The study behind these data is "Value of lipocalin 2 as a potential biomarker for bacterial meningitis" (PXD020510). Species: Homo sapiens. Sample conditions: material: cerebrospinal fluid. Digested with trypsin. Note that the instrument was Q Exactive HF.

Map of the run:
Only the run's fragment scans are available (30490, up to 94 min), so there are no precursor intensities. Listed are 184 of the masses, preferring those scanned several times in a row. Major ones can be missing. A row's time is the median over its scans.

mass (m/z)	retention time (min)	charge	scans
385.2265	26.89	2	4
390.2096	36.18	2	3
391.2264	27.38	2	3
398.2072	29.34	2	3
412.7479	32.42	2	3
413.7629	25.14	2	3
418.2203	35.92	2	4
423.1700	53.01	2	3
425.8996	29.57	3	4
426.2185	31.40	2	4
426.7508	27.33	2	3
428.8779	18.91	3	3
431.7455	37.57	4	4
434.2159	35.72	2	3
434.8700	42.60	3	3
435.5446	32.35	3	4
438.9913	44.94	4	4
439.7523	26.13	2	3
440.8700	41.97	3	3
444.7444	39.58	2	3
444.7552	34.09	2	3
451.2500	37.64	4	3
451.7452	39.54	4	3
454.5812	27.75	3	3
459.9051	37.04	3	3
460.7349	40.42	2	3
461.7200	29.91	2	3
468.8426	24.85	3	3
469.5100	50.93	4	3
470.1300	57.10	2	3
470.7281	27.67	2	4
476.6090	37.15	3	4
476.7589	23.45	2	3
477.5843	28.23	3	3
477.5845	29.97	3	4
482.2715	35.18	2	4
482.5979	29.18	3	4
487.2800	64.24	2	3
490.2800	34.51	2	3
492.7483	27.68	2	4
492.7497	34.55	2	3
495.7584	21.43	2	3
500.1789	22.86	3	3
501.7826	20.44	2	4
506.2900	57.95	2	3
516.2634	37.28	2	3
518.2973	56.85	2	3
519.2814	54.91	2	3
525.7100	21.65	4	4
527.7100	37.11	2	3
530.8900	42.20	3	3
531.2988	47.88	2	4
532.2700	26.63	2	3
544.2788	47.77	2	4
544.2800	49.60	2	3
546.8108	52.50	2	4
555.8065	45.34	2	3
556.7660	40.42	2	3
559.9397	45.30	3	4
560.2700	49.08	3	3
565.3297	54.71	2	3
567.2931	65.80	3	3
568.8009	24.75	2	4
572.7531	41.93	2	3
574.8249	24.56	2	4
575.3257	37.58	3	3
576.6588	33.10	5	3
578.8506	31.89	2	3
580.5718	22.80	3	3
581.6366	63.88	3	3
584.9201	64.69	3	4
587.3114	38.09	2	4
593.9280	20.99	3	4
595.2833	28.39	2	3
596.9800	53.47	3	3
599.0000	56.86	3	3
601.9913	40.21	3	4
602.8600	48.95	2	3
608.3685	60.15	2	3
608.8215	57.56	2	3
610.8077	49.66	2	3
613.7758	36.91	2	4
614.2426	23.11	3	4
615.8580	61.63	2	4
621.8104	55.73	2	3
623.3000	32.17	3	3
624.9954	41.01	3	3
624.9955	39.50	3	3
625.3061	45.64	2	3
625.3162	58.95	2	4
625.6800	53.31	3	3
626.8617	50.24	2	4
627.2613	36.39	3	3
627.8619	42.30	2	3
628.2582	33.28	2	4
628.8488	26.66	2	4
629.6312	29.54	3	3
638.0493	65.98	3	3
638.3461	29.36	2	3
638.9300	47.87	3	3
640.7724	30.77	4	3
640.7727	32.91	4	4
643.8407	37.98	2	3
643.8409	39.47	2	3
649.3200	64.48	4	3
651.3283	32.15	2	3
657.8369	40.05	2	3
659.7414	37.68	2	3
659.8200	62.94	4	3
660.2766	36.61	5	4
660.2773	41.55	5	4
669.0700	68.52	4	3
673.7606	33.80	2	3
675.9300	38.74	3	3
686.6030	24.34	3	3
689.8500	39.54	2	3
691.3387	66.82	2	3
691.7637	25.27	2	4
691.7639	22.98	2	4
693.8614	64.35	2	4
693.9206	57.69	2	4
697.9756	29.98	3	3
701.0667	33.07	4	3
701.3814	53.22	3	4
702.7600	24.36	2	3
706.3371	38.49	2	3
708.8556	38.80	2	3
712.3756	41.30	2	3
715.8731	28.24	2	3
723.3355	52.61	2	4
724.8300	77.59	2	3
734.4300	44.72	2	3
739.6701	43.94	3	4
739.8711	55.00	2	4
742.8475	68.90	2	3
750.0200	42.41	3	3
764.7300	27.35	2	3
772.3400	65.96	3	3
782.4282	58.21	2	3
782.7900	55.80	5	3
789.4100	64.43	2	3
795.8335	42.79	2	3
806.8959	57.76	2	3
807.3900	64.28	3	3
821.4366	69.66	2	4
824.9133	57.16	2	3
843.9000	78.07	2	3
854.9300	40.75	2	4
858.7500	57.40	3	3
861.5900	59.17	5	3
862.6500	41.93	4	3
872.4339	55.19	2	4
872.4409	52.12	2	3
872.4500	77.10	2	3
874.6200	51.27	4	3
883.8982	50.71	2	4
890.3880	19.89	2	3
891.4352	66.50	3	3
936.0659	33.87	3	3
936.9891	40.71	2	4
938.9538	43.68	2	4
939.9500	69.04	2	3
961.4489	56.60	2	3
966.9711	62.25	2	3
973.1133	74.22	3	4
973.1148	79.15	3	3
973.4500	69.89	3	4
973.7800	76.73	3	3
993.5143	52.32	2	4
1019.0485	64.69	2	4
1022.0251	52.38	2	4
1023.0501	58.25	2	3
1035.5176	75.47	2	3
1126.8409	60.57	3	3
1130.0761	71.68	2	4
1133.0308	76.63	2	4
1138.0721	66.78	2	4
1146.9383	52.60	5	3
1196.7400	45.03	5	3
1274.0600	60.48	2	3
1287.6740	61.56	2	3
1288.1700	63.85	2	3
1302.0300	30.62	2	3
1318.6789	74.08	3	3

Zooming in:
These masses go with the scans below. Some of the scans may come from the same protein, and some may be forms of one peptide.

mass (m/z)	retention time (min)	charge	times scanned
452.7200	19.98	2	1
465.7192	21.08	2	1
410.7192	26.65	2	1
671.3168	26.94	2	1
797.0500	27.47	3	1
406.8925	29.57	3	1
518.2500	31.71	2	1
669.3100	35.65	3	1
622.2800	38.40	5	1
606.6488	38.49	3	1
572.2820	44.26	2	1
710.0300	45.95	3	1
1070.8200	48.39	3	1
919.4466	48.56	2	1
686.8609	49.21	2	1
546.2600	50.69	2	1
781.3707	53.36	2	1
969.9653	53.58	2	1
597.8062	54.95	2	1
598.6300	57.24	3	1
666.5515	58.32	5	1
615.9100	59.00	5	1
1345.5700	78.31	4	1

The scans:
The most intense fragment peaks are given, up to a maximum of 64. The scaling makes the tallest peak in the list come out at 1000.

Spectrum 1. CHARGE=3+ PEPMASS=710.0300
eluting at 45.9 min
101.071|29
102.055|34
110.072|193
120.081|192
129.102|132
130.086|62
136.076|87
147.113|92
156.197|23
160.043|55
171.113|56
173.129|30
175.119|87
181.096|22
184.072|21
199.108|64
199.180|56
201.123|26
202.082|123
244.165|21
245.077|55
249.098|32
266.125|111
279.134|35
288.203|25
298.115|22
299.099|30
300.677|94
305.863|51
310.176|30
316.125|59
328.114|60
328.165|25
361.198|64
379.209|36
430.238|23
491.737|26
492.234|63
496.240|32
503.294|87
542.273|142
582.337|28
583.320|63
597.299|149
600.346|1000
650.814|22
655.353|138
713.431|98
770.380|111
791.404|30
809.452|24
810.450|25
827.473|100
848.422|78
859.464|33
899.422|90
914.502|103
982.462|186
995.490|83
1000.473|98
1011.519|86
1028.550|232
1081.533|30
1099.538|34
Sequence: not identified

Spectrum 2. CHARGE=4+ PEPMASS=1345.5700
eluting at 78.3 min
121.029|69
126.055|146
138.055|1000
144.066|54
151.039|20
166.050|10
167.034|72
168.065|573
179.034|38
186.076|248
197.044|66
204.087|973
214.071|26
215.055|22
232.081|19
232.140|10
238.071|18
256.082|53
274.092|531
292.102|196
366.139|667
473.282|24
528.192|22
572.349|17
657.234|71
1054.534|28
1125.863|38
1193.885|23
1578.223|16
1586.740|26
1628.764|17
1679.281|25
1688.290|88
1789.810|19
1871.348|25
Sequence: no peptide assigned

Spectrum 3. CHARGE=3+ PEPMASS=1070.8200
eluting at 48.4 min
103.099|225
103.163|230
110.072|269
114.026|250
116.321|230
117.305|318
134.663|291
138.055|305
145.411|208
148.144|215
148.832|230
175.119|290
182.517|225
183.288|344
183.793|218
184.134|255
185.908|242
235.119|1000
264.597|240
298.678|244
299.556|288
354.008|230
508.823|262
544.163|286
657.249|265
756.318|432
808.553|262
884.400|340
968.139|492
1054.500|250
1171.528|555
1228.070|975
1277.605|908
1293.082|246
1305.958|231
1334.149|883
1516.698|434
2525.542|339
Sequence: C[+119.0041]SPHLVLSALTSDNHGATYAFSGTHYWR (confidence 0.35)
Protein: Hemopexin (HPX, P02790), if the peptide is right
Peak identities: 110.072 (immonium H); 175.119 (y1); 235.119 (internal PH); 544.163 (b4); 657.249 (b5); 756.318 (b6); 884.400 (y15(2+)); 1171.528 (y21(2+)); 1228.070 (y22(2+)); 1277.605 (y23(2+)); 1334.149 (y24(2+)); 1516.698 (y13)

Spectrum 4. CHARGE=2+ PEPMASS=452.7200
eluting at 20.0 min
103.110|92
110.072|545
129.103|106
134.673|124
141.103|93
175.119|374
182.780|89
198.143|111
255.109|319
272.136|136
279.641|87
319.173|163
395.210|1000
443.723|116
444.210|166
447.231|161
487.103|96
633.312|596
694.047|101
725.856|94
Sequence: RDWQSGR (confidence 0.95)
Protein: Filamin-A (FLNA, P21333)
Peak identities: 175.119 (y1); 255.109 (b2-NH3); 272.136 (b2); 319.173 (y3); 443.723 (precursor-H2O(2+)); 444.210 (precursor-NH3(2+)); 447.231 (y4); 633.312 (y5)

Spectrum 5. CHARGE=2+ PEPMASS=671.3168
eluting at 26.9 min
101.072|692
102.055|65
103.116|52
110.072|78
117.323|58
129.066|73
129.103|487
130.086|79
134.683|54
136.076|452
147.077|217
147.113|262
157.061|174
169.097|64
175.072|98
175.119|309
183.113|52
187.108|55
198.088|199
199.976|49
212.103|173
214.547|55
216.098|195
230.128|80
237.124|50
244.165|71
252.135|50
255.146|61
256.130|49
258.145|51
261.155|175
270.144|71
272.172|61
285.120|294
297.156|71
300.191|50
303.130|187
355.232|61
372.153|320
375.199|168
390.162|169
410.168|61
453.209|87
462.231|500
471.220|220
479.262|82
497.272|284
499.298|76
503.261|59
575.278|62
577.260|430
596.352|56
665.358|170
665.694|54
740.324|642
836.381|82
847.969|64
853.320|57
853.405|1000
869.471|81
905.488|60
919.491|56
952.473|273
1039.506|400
Sequence: SSQSVLYS[Formyl]SNNK (confidence 0.85) or SSQSVLYSS[Formyl]NNK (confidence 0.05)
Protein: Immunoglobulin kappa variable 4-1 (IGKV4-1, P06312)
Peak identities for the first candidate: 101.072 (immonium Q); 129.103 (y1-H2O); 130.086 (y1-NH3); 136.076 (immonium Y); 147.077 (a2); 147.113 (y1); 157.061 (b2-H2O); 169.097 (internal SV-H2O); 175.072 (b2); 187.108 (internal SV); 198.088 (internal SQ-H2O); 216.098 (internal SQ); 261.155 (y2); 285.120 (b3-H2O); 300.191 (internal SVL); 303.130 (b3); 372.153 (b4-H2O); 375.199 (y3); 390.162 (b4); 462.231 (y4); 471.220 (b5-H2O); 575.278 (y10-H2O(2+)); 577.260 (y5); 740.324 (y6); 836.381 (y7-NH3); 853.405 (y7); 952.473 (y8); 1039.506 (y9)

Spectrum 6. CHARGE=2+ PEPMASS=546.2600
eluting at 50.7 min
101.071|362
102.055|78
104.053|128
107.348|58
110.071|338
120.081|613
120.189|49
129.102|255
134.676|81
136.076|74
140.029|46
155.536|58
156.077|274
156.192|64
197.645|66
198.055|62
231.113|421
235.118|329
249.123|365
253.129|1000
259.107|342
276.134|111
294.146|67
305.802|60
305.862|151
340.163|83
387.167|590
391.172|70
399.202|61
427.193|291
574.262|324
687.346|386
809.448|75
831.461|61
Sequence: EFQLFSSPH (confidence 0.99)
Protein: Serotransferrin (TF, P02787)
Peak identities: 101.071 (immonium Q); 102.055 (a1); 110.071 (immonium H); 120.081 (immonium F); 156.077 (y1); 235.118 (y2-H2O); 249.123 (a2); 253.129 (y2); 259.107 (b2-H2O); 276.134 (internal FQ); 340.163 (y3); 387.167 (b3-H2O); 399.202 (y7-H2O(2+)); 427.193 (y4); 574.262 (y5); 687.346 (y6)

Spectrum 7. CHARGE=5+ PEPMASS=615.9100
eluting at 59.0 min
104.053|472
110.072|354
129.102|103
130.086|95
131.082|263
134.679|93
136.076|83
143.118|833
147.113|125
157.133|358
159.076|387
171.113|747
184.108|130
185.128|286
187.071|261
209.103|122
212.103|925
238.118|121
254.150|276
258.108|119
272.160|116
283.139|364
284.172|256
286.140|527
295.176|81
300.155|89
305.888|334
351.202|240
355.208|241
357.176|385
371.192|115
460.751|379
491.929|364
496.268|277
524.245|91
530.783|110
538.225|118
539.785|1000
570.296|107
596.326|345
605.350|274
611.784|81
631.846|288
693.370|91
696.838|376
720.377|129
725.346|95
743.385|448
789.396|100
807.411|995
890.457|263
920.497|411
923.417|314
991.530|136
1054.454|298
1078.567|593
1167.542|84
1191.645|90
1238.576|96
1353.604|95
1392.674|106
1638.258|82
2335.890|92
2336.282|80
Sequence: EVAGTLSPHVETTFSTEPTGLVLSTVMDR picked at isotope +1 (confidence 0.35)
Protein: Versican core protein (VCAN, P13611), if the peptide is right
Peak identities: 104.053 (immonium M); 110.072 (immonium H); 272.160 (a3); 300.155 (b3); 357.176 (b4); 460.751 (y8(2+)); 496.268 (b10(2+)); 596.326 (y11(2+)); 920.497 (y8); 991.530 (b10); 1191.645 (y11)

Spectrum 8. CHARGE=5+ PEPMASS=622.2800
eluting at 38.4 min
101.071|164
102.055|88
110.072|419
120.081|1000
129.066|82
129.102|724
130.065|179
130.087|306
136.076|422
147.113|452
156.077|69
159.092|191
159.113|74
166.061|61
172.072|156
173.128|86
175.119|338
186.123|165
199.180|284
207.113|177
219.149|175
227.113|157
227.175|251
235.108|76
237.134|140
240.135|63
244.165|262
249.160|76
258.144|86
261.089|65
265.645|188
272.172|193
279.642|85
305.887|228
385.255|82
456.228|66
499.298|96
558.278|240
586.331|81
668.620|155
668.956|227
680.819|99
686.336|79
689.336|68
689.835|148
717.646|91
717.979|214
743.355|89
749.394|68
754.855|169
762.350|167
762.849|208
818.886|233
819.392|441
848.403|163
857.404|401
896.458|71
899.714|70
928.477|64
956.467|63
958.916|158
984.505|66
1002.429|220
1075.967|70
Sequence: SRWQEGNVFSC[+119.0041]SVMHEALHNHYTQK (confidence 0.40)
Protein: Immunoglobulin heavy constant gamma 4 (IGHG4, P01861), if the peptide is right
Peak identities: 101.071 (immonium Q); 102.055 (immonium E); 110.072 (immonium H); 120.081 (immonium F); 129.102 (y1-H2O); 130.087 (y1-NH3); 136.076 (immonium Y); 147.113 (y1); 159.092 (immonium W); 227.113 (b2-NH3); 258.144 (y2-NH3); 279.642 (b4(2+)); 558.278 (b4); 668.620 (y16(3+)); 668.956 (y16(3+) 13C); 680.819 (y11-NH3(2+)); 689.336 (y11(2+)); 717.646 (y17(3+)); 717.979 (y17(3+) 13C); 754.855 (y12(2+)); 958.916 (y15(2+)); 1002.429 (y16(2+)); 1075.967 (y17(2+))

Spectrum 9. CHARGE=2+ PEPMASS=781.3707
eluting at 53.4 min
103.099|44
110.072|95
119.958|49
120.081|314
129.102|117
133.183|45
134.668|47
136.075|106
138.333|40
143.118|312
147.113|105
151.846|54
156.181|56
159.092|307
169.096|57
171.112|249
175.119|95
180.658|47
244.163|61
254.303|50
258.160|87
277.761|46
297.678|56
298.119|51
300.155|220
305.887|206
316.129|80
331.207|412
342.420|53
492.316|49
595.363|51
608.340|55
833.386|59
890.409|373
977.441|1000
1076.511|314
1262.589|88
Sequence: GLEWVSGVS[Formyl]WNGSR (confidence 0.45) or GLEWVSGVSWNGS[Formyl]R (confidence 0.45)
Protein: Probable non-functional immunoglobulin heavy variable 3-35 (IGHV3-35, A0A0C4DH35) (or a close relative)
Peak identities for the first candidate: 143.118 (a2); 159.092 (immonium W); 171.112 (b2); 175.119 (y1); 298.119 (internal EW-H2O); 300.155 (b3); 316.129 (internal EW); 833.386 (y7); 890.409 (y8); 977.441 (y9); 1076.511 (y10); 1262.589 (y11)

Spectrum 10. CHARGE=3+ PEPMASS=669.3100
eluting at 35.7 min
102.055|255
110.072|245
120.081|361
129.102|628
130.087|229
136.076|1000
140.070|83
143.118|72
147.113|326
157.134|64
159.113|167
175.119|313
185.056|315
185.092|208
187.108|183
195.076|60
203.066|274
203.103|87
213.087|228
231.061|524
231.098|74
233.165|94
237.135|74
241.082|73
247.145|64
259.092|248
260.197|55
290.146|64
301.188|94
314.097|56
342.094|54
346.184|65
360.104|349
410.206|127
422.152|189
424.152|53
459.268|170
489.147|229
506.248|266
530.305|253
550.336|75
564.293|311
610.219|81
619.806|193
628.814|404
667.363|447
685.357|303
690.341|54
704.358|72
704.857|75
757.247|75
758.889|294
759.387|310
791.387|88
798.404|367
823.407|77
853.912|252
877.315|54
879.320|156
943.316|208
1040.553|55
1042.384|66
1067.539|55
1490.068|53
Sequence: DDEEFIESNKMHAINGR picked at isotope +1 (confidence 0.99)
Protein: Ceruloplasmin (CP, P00450)
Peak identities: 102.055 (immonium E); 110.072 (immonium H); 120.081 (immonium F); 175.119 (y1); 203.066 (a2); 231.061 (b2); 231.098 (internal EE-CO); 241.082 (internal EE-H2O); 259.092 (internal EE); 342.094 (b3-H2O); 346.184 (y3); 360.104 (b3); 459.268 (y4); 489.147 (b4); 530.305 (y5); 564.293 (y10(2+)); 619.806 (y11-H2O(2+)); 628.814 (y11(2+)); 667.363 (y6); 685.357 (y12(2+)); 758.889 (y13(2+)); 759.387 (y13(2+) 13C); 798.404 (y7); 823.407 (y14(2+))

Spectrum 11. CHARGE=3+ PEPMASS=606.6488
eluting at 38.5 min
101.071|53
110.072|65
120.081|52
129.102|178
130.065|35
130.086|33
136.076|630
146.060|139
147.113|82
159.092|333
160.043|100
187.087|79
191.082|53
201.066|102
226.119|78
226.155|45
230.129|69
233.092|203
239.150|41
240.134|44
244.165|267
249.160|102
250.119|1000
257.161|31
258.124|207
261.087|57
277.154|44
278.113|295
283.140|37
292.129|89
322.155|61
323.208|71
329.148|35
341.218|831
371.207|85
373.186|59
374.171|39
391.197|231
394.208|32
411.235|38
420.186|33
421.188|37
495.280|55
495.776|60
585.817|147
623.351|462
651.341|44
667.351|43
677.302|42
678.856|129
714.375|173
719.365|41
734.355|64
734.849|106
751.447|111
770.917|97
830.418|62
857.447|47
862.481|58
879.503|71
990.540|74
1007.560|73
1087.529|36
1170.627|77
Sequence: NYLAWYQQKPGQPPK (confidence 0.99)
Protein: Immunoglobulin kappa variable 4-1 (IGKV4-1, P06312)
Peak identities: 101.071 (immonium Q); 129.102 (y1-H2O); 130.086 (y1-NH3); 136.076 (immonium Y); 147.113 (y1); 159.092 (immonium W); 226.119 (internal QP); 226.155 (y2-H2O); 230.129 (internal AW-CO); 244.165 (y2); 249.160 (internal YL-CO); 250.119 (a2); 257.161 (internal QK); 258.124 (internal AW); 261.087 (b2-NH3); 277.154 (internal YL); 278.113 (b2); 283.140 (internal PGQ); 292.129 (internal YQ); 323.208 (y3-H2O); 341.218 (y3); 371.207 (internal LAW); 373.186 (b3-H2O); 374.171 (b3-NH3); 391.197 (b3); 411.235 (internal QKPG); 420.186 (internal YQQ); 421.188 (internal AWY); 495.776 (y9-NH3(2+)); 585.817 (y10(2+)); 623.351 (y6); 678.856 (y11(2+)); 714.375 (y12(2+)); 751.447 (y7); 770.917 (y13(2+)); 862.481 (y8-NH3); 879.503 (y8); 990.540 (y9-NH3); 1007.560 (y9); 1170.627 (y10)

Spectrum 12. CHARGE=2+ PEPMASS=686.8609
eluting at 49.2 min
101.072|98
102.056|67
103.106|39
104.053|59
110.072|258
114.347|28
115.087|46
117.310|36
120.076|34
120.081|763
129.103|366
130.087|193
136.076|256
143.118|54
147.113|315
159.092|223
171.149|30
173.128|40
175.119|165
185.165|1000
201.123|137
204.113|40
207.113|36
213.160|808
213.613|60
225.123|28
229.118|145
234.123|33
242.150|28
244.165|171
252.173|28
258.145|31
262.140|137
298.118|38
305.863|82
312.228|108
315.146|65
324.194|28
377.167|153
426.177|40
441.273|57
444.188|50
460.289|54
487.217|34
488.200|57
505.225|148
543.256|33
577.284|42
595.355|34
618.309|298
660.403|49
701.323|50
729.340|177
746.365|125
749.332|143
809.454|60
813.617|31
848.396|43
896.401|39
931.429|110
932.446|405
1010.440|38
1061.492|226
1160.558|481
Sequence: LVVEWQLQDDK (confidence 0.99)
Protein: NPC intracellular cholesterol transporter 2 (NPC2, P61916)
Peak identities: 101.072 (immonium Q); 102.056 (immonium E); 129.103 (y1-H2O); 130.087 (y1-NH3); 147.113 (y1); 159.092 (immonium W); 185.165 (a2); 201.123 (internal VE-CO); 213.160 (b2); 229.118 (internal VE); 242.150 (internal QL); 262.140 (y2); 312.228 (b3); 315.146 (internal WQ); 377.167 (y3); 426.177 (internal EWQ-H2O); 441.273 (b4); 444.188 (internal EWQ); 487.217 (y4-H2O); 488.200 (y4-NH3); 505.225 (y4); 543.256 (internal VEWQ); 618.309 (y5); 729.340 (y6-NH3); 746.365 (y6); 932.446 (y7); 1061.492 (y8); 1160.558 (y9)

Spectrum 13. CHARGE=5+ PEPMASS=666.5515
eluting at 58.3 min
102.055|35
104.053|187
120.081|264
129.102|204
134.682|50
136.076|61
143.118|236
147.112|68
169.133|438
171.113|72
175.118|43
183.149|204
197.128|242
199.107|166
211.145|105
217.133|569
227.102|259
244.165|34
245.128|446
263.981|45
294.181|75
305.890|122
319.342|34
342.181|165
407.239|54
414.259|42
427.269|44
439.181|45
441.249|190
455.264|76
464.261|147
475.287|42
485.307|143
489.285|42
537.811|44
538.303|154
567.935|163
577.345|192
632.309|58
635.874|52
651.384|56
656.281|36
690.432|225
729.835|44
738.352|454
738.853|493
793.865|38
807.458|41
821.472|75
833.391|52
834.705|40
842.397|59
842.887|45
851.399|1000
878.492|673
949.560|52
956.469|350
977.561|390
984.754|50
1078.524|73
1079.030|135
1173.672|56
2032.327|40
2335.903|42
Sequence: unassigned

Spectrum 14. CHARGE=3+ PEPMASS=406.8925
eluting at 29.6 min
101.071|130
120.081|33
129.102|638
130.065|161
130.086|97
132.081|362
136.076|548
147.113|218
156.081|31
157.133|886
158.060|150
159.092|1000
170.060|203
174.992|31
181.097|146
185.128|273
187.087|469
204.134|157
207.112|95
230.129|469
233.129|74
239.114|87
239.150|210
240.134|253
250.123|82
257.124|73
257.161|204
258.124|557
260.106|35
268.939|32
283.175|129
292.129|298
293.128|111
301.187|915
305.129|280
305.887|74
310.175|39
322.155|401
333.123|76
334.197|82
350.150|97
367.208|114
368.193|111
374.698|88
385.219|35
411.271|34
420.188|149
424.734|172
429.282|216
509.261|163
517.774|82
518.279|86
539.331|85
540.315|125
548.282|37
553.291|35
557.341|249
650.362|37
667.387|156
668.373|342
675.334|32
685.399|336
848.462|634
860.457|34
Sequence: LAWYQQKPGK (confidence 0.99)
Protein: Immunoglobulin kappa light chain (P0DOX7) (or a close relative)
Peak identities: 101.071 (immonium Q); 129.102 (y1-H2O); 130.086 (y1-NH3); 136.076 (immonium Y); 147.113 (y1); 157.133 (a2); 159.092 (immonium W); 185.128 (b2); 204.134 (y2); 230.129 (internal AW-CO); 257.124 (internal QQ); 257.161 (internal QK); 258.124 (internal AW); 283.175 (y3-H2O); 292.129 (internal YQ); 301.187 (y3); 322.155 (internal WY-CO); 350.150 (internal WY); 385.219 (internal QQK); 411.271 (y4-H2O); 420.188 (internal YQQ); 424.734 (y7(2+)); 429.282 (y4); 509.261 (y8-NH3(2+)); 517.774 (y8(2+)); 518.279 (y8(2+) 13C); 540.315 (y5-NH3); 548.282 (internal YQQK); 553.291 (y9(2+)); 557.341 (y5); 668.373 (y6-NH3); 685.399 (y6); 848.462 (y7)

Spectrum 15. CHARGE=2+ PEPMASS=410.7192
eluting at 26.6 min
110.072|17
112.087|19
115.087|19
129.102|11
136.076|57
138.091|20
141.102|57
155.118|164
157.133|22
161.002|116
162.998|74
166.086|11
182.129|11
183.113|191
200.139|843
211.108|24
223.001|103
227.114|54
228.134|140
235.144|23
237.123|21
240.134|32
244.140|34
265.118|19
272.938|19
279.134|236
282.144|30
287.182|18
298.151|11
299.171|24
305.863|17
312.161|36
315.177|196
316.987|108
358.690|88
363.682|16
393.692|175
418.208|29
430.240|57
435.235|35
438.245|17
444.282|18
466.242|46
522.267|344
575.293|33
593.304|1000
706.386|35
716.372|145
Sequence: NLASRPY (confidence 0.99)
Protein: Ceruloplasmin (CP, P00450) (or a close relative)
Peak identities: 112.087 (immonium R-NH3); 136.076 (immonium Y); 200.139 (a2); 211.108 (b2-NH3); 228.134 (b2); 244.140 (internal SR); 279.134 (y2); 282.144 (b3-NH3); 299.171 (b3); 315.177 (internal ASR); 418.208 (y3-NH3); 435.235 (y3); 522.267 (y4); 575.293 (y5-H2O); 593.304 (y5); 706.386 (y6)

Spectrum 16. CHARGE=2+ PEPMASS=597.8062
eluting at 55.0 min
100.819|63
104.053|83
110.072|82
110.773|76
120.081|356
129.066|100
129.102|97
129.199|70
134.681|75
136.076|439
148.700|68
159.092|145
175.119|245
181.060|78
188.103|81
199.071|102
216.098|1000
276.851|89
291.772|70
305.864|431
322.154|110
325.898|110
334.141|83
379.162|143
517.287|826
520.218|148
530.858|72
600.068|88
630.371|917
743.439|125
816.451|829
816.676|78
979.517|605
Sequence: NTYLWRGER (confidence 0.90)
Protein: Ceruloplasmin (CP, P00450)
Peak identities: 136.076 (immonium Y); 159.092 (immonium W); 175.119 (y1); 188.103 (a2); 199.071 (b2-NH3); 216.098 (b2); 379.162 (b3); 517.287 (y4); 816.451 (y6); 979.517 (y7)

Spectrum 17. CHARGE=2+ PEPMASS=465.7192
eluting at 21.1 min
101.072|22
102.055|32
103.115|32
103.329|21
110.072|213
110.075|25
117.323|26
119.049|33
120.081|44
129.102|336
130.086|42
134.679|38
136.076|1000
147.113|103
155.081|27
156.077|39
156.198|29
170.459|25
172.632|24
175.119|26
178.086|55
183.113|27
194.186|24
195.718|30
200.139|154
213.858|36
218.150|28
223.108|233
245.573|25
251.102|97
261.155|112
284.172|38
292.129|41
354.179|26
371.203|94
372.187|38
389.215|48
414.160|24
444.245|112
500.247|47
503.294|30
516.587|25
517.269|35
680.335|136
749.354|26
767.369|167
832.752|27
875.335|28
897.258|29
Sequence: YSYQQNK (confidence 0.99)
Protein: Sialic acid-binding Ig-like lectin 5 (SIGLEC5, O15389) (or a close relative)
Peak identities: 101.072 (immonium Q); 129.102 (y1-H2O); 130.086 (y1-NH3); 136.076 (immonium Y); 147.113 (y1); 223.108 (a2); 251.102 (b2); 261.155 (y2); 292.129 (internal YQ); 371.203 (y3-H2O); 372.187 (y3-NH3); 389.215 (y3); 414.160 (b3); 500.247 (y4-NH3); 517.269 (y4); 680.335 (y5); 749.354 (y6-H2O); 767.369 (y6)

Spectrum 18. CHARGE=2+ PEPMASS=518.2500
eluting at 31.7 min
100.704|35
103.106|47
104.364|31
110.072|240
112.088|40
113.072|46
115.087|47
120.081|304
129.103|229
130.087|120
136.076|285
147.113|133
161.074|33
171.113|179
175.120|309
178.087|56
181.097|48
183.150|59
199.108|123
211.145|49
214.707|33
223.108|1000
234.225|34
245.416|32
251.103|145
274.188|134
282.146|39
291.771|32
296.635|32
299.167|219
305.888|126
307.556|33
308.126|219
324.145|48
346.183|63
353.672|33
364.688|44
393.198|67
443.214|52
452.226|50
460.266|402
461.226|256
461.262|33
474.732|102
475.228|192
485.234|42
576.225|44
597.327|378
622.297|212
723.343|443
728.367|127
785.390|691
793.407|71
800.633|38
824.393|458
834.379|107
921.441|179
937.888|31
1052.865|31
Sequence: SYGMHWVR (confidence 0.99)
Protein: Immunoglobulin heavy variable 3-30-5 (IGHV3-30-5, P0DP03) (or a close relative)
Peak identities: 110.072 (immonium H); 112.088 (immonium R-NH3); 136.076 (immonium Y); 175.120 (y1); 223.108 (a2); 251.103 (b2); 274.188 (y2); 299.167 (y4(2+)); 308.126 (b3); 324.145 (internal HW); 364.688 (y5(2+)); 393.198 (y6(2+)); 460.266 (y3); 474.732 (y7(2+)); 576.225 (b5); 597.327 (y4); 728.367 (y5); 785.390 (y6)

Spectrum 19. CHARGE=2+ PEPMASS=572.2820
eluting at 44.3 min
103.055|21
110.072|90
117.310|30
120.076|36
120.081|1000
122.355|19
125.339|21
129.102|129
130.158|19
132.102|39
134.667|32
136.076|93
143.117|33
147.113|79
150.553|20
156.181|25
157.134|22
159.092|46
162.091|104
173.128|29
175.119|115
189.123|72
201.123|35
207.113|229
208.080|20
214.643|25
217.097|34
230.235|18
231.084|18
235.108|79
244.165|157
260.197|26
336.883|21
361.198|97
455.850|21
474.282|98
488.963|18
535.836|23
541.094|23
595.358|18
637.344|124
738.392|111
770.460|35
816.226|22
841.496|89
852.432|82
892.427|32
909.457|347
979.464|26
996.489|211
Sequence: FSGNTYLWR (confidence 0.99)
Protein: Ceruloplasmin (CP, P00450)
Peak identities: 120.081 (immonium F); 136.076 (immonium Y); 159.092 (immonium W); 175.119 (y1); 207.113 (a2); 217.097 (b2-H2O); 235.108 (b2); 361.198 (y2); 474.282 (y3); 637.344 (y4); 738.392 (y5); 852.432 (y6); 892.427 (y7-NH3); 909.457 (y7); 979.464 (y8-NH3); 996.489 (y8)

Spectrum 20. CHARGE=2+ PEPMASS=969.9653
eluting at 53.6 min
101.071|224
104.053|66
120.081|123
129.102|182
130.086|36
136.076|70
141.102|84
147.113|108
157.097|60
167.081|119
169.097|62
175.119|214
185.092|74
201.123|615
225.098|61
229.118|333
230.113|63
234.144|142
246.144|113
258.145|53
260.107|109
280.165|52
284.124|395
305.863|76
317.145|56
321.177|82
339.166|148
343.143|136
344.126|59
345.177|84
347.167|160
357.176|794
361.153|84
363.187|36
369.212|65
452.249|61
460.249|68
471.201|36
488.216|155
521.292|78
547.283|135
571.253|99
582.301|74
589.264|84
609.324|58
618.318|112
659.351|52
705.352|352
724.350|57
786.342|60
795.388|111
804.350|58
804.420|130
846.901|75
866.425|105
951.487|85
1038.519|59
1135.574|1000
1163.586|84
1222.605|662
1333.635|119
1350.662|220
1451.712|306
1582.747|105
Sequence: DIQMTQTTS[Formyl]SLSASLGDR (confidence 0.30) or DIQMTQTTSS[Formyl]LSASLGDR (confidence 0.30) or DIQMTQT[Formyl]TSSLSASLGDR (confidence 0.15) or DIQMTQTT[Formyl]SSLSASLGDR (confidence 0.15)
Peak identities for the first candidate: 101.071 (immonium Q); 104.053 (immonium M); 175.119 (y1); 201.123 (a2); 229.118 (b2); 230.113 (internal TQ); 258.145 (internal SLG); 260.107 (internal QM); 339.166 (b3-H2O); 343.143 (internal QMT-H2O); 347.167 (y3); 357.176 (b3); 361.153 (internal QMT); 460.249 (y4); 488.216 (b4); 547.283 (y5); 571.253 (b5-H2O); 589.264 (b5); 618.318 (y6); 705.352 (y7); 846.901 (y16-H2O(2+)); 1333.635 (y13-NH3); 1350.662 (y13); 1451.712 (y14); 1582.747 (y15)

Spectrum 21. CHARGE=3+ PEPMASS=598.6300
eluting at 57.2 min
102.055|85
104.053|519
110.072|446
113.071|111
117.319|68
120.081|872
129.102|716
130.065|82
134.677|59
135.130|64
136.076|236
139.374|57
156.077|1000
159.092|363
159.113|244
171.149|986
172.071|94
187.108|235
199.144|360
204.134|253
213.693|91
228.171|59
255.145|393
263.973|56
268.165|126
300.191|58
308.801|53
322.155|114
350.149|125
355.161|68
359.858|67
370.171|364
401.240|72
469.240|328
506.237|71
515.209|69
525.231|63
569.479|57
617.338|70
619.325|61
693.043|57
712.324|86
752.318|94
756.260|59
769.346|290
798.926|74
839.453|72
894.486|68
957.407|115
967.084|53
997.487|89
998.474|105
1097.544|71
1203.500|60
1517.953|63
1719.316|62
Sequence: VKWYLFGMGNEVDVH (confidence 0.99)
Protein: Ceruloplasmin (CP, P00450)
Peak identities: 102.055 (immonium E); 104.053 (immonium M); 110.072 (immonium H); 120.081 (immonium F); 136.076 (immonium Y); 156.077 (y1); 159.092 (immonium W); 172.071 (internal GN); 228.171 (b2); 255.145 (y2); 322.155 (internal WY-CO); 350.149 (internal WY); 370.171 (y3); 469.240 (y4); 712.324 (y6); 752.318 (y7-NH3); 769.346 (y7); 894.486 (b7); 957.407 (y9)

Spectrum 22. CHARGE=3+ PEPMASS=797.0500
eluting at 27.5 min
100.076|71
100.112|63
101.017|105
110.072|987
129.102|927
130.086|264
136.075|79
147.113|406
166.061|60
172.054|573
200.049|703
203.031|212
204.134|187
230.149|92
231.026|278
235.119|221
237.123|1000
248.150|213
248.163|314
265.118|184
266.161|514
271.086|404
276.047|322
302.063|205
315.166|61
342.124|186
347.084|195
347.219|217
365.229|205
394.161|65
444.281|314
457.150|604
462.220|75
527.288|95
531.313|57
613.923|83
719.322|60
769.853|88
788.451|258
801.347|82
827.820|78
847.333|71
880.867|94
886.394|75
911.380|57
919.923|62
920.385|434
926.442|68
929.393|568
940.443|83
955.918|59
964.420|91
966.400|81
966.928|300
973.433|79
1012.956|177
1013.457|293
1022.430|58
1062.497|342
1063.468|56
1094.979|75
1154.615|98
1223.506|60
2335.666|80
Sequence: HKVYAC[+305.0682]EVTHQGLSSPVTK (confidence 0.35)
Protein: Immunoglobulin kappa light chain (P0DOX7) (or a close relative), if the peptide is right
Peak identities: 110.072 (immonium H); 129.102 (y1-H2O); 130.086 (y1-NH3); 136.075 (immonium Y); 147.113 (y1); 230.149 (y2-H2O); 248.150 (b2-H2O); 248.163 (y2); 266.161 (b2); 347.219 (b3-H2O); 365.229 (b3); 444.281 (y4); 527.288 (y10(2+)); 531.313 (y5); 788.451 (y8); 801.347 (b11(2+)); 886.394 (b13(2+)); 964.420 (b15-H2O(2+)); 973.433 (b15(2+)); 1012.956 (y16(2+)); 1013.457 (y16(2+) 13C); 1062.497 (y17(2+)); 1154.615 (y11)

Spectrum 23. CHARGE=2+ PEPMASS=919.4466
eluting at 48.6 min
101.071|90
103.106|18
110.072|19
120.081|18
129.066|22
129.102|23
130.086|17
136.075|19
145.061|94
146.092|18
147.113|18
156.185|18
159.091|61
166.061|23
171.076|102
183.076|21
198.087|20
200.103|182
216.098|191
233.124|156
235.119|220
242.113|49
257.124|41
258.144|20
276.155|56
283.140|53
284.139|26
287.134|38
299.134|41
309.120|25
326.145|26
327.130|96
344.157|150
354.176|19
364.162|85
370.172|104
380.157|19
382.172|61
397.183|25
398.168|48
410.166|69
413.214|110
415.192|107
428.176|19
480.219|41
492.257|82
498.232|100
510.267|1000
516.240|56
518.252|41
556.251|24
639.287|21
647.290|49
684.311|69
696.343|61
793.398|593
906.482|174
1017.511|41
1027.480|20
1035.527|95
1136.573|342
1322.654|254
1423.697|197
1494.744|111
Sequence: SGAQATWTELPWPHEK (confidence 0.99)
Protein: Hemopexin (HPX, P02790)
Peak identities: 101.071 (immonium Q); 110.072 (immonium H); 129.066 (internal GA); 129.102 (y1-H2O); 130.086 (y1-NH3); 145.061 (b2); 147.113 (y1); 159.091 (immonium W); 198.087 (b3-H2O); 200.103 (internal AQ); 216.098 (b3); 235.119 (internal PH); 257.124 (internal GAQ); 258.144 (y2-H2O); 276.155 (y2); 284.139 (internal PW); 326.145 (b4-H2O); 327.130 (b4-NH3); 344.157 (b4); 364.162 (internal PHE); 397.183 (b5-H2O); 398.168 (b5-NH3); 413.214 (y3); 415.192 (b5); 492.257 (y4-H2O); 498.232 (b6-H2O); 510.267 (y4); 516.240 (b6); 518.252 (internal PWPH); 647.290 (internal PWPHE); 684.311 (b7-H2O); 696.343 (y5); 793.398 (y6); 906.482 (y7); 1017.511 (y8-H2O); 1027.480 (b10-H2O); 1035.527 (y8); 1136.573 (y9); 1322.654 (y10); 1423.697 (y11); 1494.744 (y12)

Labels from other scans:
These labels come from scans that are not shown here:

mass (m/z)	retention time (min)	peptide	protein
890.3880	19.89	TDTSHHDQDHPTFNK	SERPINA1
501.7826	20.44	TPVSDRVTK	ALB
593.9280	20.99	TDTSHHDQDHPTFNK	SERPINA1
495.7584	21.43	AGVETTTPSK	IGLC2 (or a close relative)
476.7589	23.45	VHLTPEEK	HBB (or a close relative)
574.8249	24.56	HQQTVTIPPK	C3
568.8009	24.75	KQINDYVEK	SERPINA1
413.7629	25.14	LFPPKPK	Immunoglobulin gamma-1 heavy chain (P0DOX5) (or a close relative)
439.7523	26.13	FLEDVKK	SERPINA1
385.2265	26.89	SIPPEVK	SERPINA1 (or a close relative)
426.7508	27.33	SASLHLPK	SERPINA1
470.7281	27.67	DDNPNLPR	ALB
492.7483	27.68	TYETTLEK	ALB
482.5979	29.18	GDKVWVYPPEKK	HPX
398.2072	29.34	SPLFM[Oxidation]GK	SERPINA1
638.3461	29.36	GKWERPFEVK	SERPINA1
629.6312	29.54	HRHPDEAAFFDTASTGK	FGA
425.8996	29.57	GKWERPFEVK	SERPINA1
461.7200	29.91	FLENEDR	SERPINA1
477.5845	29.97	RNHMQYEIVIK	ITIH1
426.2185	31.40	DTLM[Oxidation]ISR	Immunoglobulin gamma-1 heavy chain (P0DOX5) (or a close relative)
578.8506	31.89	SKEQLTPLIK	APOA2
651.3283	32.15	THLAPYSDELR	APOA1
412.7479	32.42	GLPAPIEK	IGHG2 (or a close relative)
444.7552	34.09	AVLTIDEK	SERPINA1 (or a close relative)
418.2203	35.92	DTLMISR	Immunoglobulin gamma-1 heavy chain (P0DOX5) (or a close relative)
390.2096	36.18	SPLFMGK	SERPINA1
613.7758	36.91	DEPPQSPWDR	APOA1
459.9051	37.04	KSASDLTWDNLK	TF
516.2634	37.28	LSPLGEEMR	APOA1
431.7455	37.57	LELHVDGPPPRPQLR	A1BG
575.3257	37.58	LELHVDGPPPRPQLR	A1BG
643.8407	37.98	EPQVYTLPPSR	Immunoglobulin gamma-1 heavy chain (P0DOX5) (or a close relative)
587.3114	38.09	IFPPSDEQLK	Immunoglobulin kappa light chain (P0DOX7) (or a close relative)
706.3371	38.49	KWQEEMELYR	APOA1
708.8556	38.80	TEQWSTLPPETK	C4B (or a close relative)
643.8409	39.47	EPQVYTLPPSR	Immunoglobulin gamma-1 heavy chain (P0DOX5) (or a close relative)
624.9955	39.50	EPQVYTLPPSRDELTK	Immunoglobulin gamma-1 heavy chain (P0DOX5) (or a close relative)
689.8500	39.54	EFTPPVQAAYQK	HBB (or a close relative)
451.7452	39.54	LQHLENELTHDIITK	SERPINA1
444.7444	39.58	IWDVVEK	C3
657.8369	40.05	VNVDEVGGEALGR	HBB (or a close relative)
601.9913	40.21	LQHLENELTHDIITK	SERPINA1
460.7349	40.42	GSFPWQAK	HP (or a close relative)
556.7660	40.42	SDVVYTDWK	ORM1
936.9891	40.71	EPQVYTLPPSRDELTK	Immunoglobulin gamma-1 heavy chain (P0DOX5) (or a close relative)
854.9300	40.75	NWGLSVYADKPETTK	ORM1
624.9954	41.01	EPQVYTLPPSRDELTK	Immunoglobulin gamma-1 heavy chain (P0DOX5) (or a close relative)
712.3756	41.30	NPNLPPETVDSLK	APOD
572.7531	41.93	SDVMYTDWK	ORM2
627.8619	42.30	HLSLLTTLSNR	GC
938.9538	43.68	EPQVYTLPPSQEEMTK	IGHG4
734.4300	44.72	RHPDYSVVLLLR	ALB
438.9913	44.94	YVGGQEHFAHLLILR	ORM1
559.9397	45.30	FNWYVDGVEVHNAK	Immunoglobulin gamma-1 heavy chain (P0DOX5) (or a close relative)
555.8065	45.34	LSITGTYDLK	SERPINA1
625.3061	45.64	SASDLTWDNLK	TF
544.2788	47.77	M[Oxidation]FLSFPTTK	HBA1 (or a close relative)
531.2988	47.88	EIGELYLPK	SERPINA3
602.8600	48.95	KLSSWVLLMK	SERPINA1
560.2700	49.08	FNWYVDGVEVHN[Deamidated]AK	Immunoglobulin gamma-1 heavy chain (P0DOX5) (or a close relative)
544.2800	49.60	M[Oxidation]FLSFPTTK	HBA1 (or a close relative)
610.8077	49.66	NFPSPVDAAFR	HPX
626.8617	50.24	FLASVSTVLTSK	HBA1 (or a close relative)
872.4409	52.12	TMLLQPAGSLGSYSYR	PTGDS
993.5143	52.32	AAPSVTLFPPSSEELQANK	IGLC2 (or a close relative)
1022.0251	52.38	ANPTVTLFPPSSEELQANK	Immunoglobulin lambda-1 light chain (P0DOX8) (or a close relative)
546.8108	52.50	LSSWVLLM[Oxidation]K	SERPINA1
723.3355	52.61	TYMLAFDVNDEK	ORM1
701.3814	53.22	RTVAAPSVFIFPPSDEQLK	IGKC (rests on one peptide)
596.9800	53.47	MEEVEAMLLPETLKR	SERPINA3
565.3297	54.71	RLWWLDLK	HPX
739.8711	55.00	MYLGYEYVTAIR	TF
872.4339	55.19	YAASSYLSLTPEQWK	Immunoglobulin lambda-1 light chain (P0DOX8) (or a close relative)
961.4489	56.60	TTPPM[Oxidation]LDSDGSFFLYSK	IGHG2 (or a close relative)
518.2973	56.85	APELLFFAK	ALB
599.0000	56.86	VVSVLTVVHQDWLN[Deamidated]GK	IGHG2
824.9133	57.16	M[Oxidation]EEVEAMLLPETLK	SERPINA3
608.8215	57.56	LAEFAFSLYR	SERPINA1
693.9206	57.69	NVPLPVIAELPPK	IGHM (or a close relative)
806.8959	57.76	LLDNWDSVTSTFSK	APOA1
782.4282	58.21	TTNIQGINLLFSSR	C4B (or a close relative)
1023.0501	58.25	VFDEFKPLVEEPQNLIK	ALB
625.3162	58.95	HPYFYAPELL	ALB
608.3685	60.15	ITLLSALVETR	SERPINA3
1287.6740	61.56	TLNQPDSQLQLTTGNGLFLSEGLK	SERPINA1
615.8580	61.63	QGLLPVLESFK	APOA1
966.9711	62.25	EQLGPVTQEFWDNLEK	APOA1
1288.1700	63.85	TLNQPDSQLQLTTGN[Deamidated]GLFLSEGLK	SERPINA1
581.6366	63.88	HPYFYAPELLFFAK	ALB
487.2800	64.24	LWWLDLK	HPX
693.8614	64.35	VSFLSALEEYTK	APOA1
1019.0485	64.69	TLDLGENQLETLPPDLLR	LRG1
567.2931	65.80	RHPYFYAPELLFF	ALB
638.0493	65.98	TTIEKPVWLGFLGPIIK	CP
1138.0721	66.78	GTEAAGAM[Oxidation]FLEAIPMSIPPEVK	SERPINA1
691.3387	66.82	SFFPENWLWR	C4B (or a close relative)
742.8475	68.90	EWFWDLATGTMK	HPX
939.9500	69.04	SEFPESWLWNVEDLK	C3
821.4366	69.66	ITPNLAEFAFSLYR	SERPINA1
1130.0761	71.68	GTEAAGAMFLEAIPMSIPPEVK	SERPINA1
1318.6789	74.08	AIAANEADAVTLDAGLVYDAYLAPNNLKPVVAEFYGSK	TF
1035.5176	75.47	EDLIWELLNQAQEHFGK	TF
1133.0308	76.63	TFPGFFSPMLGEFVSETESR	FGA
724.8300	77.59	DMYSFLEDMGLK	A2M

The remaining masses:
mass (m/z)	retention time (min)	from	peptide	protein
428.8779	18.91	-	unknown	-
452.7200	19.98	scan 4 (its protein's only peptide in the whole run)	RDWQSGR	FLNA (rests on one peptide)
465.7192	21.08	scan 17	YSYQQNK	SIGLEC5 (or a close relative)
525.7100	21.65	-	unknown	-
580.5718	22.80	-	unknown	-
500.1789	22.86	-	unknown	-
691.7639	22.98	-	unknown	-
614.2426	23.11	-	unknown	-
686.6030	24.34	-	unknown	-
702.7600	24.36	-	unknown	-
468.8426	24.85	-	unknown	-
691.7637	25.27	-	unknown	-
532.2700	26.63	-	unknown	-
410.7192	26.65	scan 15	NLASRPY	CP (or a close relative)
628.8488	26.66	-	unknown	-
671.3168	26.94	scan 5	SSQSVLYS[Formyl]SNNK (site uncertain)	IGKV4-1
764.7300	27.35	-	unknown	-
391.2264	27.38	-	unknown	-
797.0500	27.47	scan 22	HKVYAC[+305.0682]EVTHQGLSSPVTK (only a guess)	Immunoglobulin kappa light chain (P0DOX7) (or a close relative), if the peptide is right
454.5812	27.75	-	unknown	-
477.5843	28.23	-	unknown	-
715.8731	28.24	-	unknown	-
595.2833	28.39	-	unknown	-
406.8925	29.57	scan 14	LAWYQQKPGK	Immunoglobulin kappa light chain (P0DOX7) (or a close relative)
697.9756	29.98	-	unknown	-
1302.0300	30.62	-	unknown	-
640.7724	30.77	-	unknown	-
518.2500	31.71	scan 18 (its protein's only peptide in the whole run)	SYGMHWVR	IGHV3-30-5 (or a close relative) (rests on one peptide)
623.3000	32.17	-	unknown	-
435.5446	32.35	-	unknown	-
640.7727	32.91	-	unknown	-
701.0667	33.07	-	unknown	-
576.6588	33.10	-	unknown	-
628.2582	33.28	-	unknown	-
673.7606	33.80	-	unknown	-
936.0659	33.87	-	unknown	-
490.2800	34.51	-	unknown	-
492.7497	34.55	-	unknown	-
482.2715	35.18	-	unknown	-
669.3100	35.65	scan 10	DDEEFIESNKMHAINGR picked at isotope +1	CP
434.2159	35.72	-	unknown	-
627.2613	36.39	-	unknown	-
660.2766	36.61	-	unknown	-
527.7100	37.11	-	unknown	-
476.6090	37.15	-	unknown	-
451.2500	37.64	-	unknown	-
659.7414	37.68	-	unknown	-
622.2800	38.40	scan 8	SRWQEGNVFSC[+119.0041]SVMHEALHNHYTQK (only a guess)	IGHG4, if the peptide is right
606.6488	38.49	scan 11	NYLAWYQQKPGQPPK	IGKV4-1
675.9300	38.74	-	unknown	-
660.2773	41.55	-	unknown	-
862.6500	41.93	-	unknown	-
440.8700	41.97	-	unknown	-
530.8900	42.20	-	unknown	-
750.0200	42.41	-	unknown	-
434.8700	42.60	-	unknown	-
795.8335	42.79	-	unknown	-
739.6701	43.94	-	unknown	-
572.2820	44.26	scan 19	FSGNTYLWR	CP
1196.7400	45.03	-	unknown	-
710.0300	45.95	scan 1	unknown	-
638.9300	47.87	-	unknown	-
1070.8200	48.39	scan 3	C[+119.0041]SPHLVLSALTSDNHGATYAFSGTHYWR (only a guess)	HPX, if the peptide is right
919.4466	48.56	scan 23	SGAQATWTELPWPHEK	HPX
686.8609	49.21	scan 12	LVVEWQLQDDK	NPC2
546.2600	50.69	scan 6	EFQLFSSPH	TF
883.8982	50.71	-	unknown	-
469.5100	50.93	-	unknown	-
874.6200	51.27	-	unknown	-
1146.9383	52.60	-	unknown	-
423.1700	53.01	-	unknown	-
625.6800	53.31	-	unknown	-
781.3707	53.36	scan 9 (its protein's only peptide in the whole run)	GLEWVSGVS[Formyl]WNGSR (site uncertain)	IGHV3-35 (or a close relative) (rests on one peptide)
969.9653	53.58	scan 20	DIQMTQTTS[Formyl]SLSASLGDR (site uncertain)	-
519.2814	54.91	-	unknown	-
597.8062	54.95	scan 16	NTYLWRGER	CP
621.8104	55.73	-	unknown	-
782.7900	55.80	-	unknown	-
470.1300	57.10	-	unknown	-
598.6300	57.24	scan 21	VKWYLFGMGNEVDVH	CP
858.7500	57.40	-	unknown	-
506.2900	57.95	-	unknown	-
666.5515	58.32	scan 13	unknown	-
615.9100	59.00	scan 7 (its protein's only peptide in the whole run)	EVAGTLSPHVETTFSTEPTGLVLSTVMDR picked at isotope +1 (only a guess)	VCAN, if the peptide is right (rests on one peptide)
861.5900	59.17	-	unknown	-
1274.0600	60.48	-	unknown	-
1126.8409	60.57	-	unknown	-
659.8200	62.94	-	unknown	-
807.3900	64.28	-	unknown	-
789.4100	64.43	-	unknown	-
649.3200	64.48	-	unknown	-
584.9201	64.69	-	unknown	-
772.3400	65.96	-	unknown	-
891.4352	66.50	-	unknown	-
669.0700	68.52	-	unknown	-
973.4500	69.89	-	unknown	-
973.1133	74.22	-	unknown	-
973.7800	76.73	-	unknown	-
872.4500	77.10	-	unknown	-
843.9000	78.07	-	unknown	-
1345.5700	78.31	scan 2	unknown	-
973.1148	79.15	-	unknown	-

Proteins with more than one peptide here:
- Scans 5 and 11: 2 peptides of Immunoglobulin kappa variable 4-1 (IGKV4-1, P06312). These scans cover residues 45-71 of its 121 residues.
- Scans 10, 15, 16, 19 and 21: 5 peptides of Ceruloplasmin (CP, P00450). These scans cover residues 111-117, 281-295, 660-671 and 948-964 of its 1065 residues. 1 of the peptides could also come from a close relative.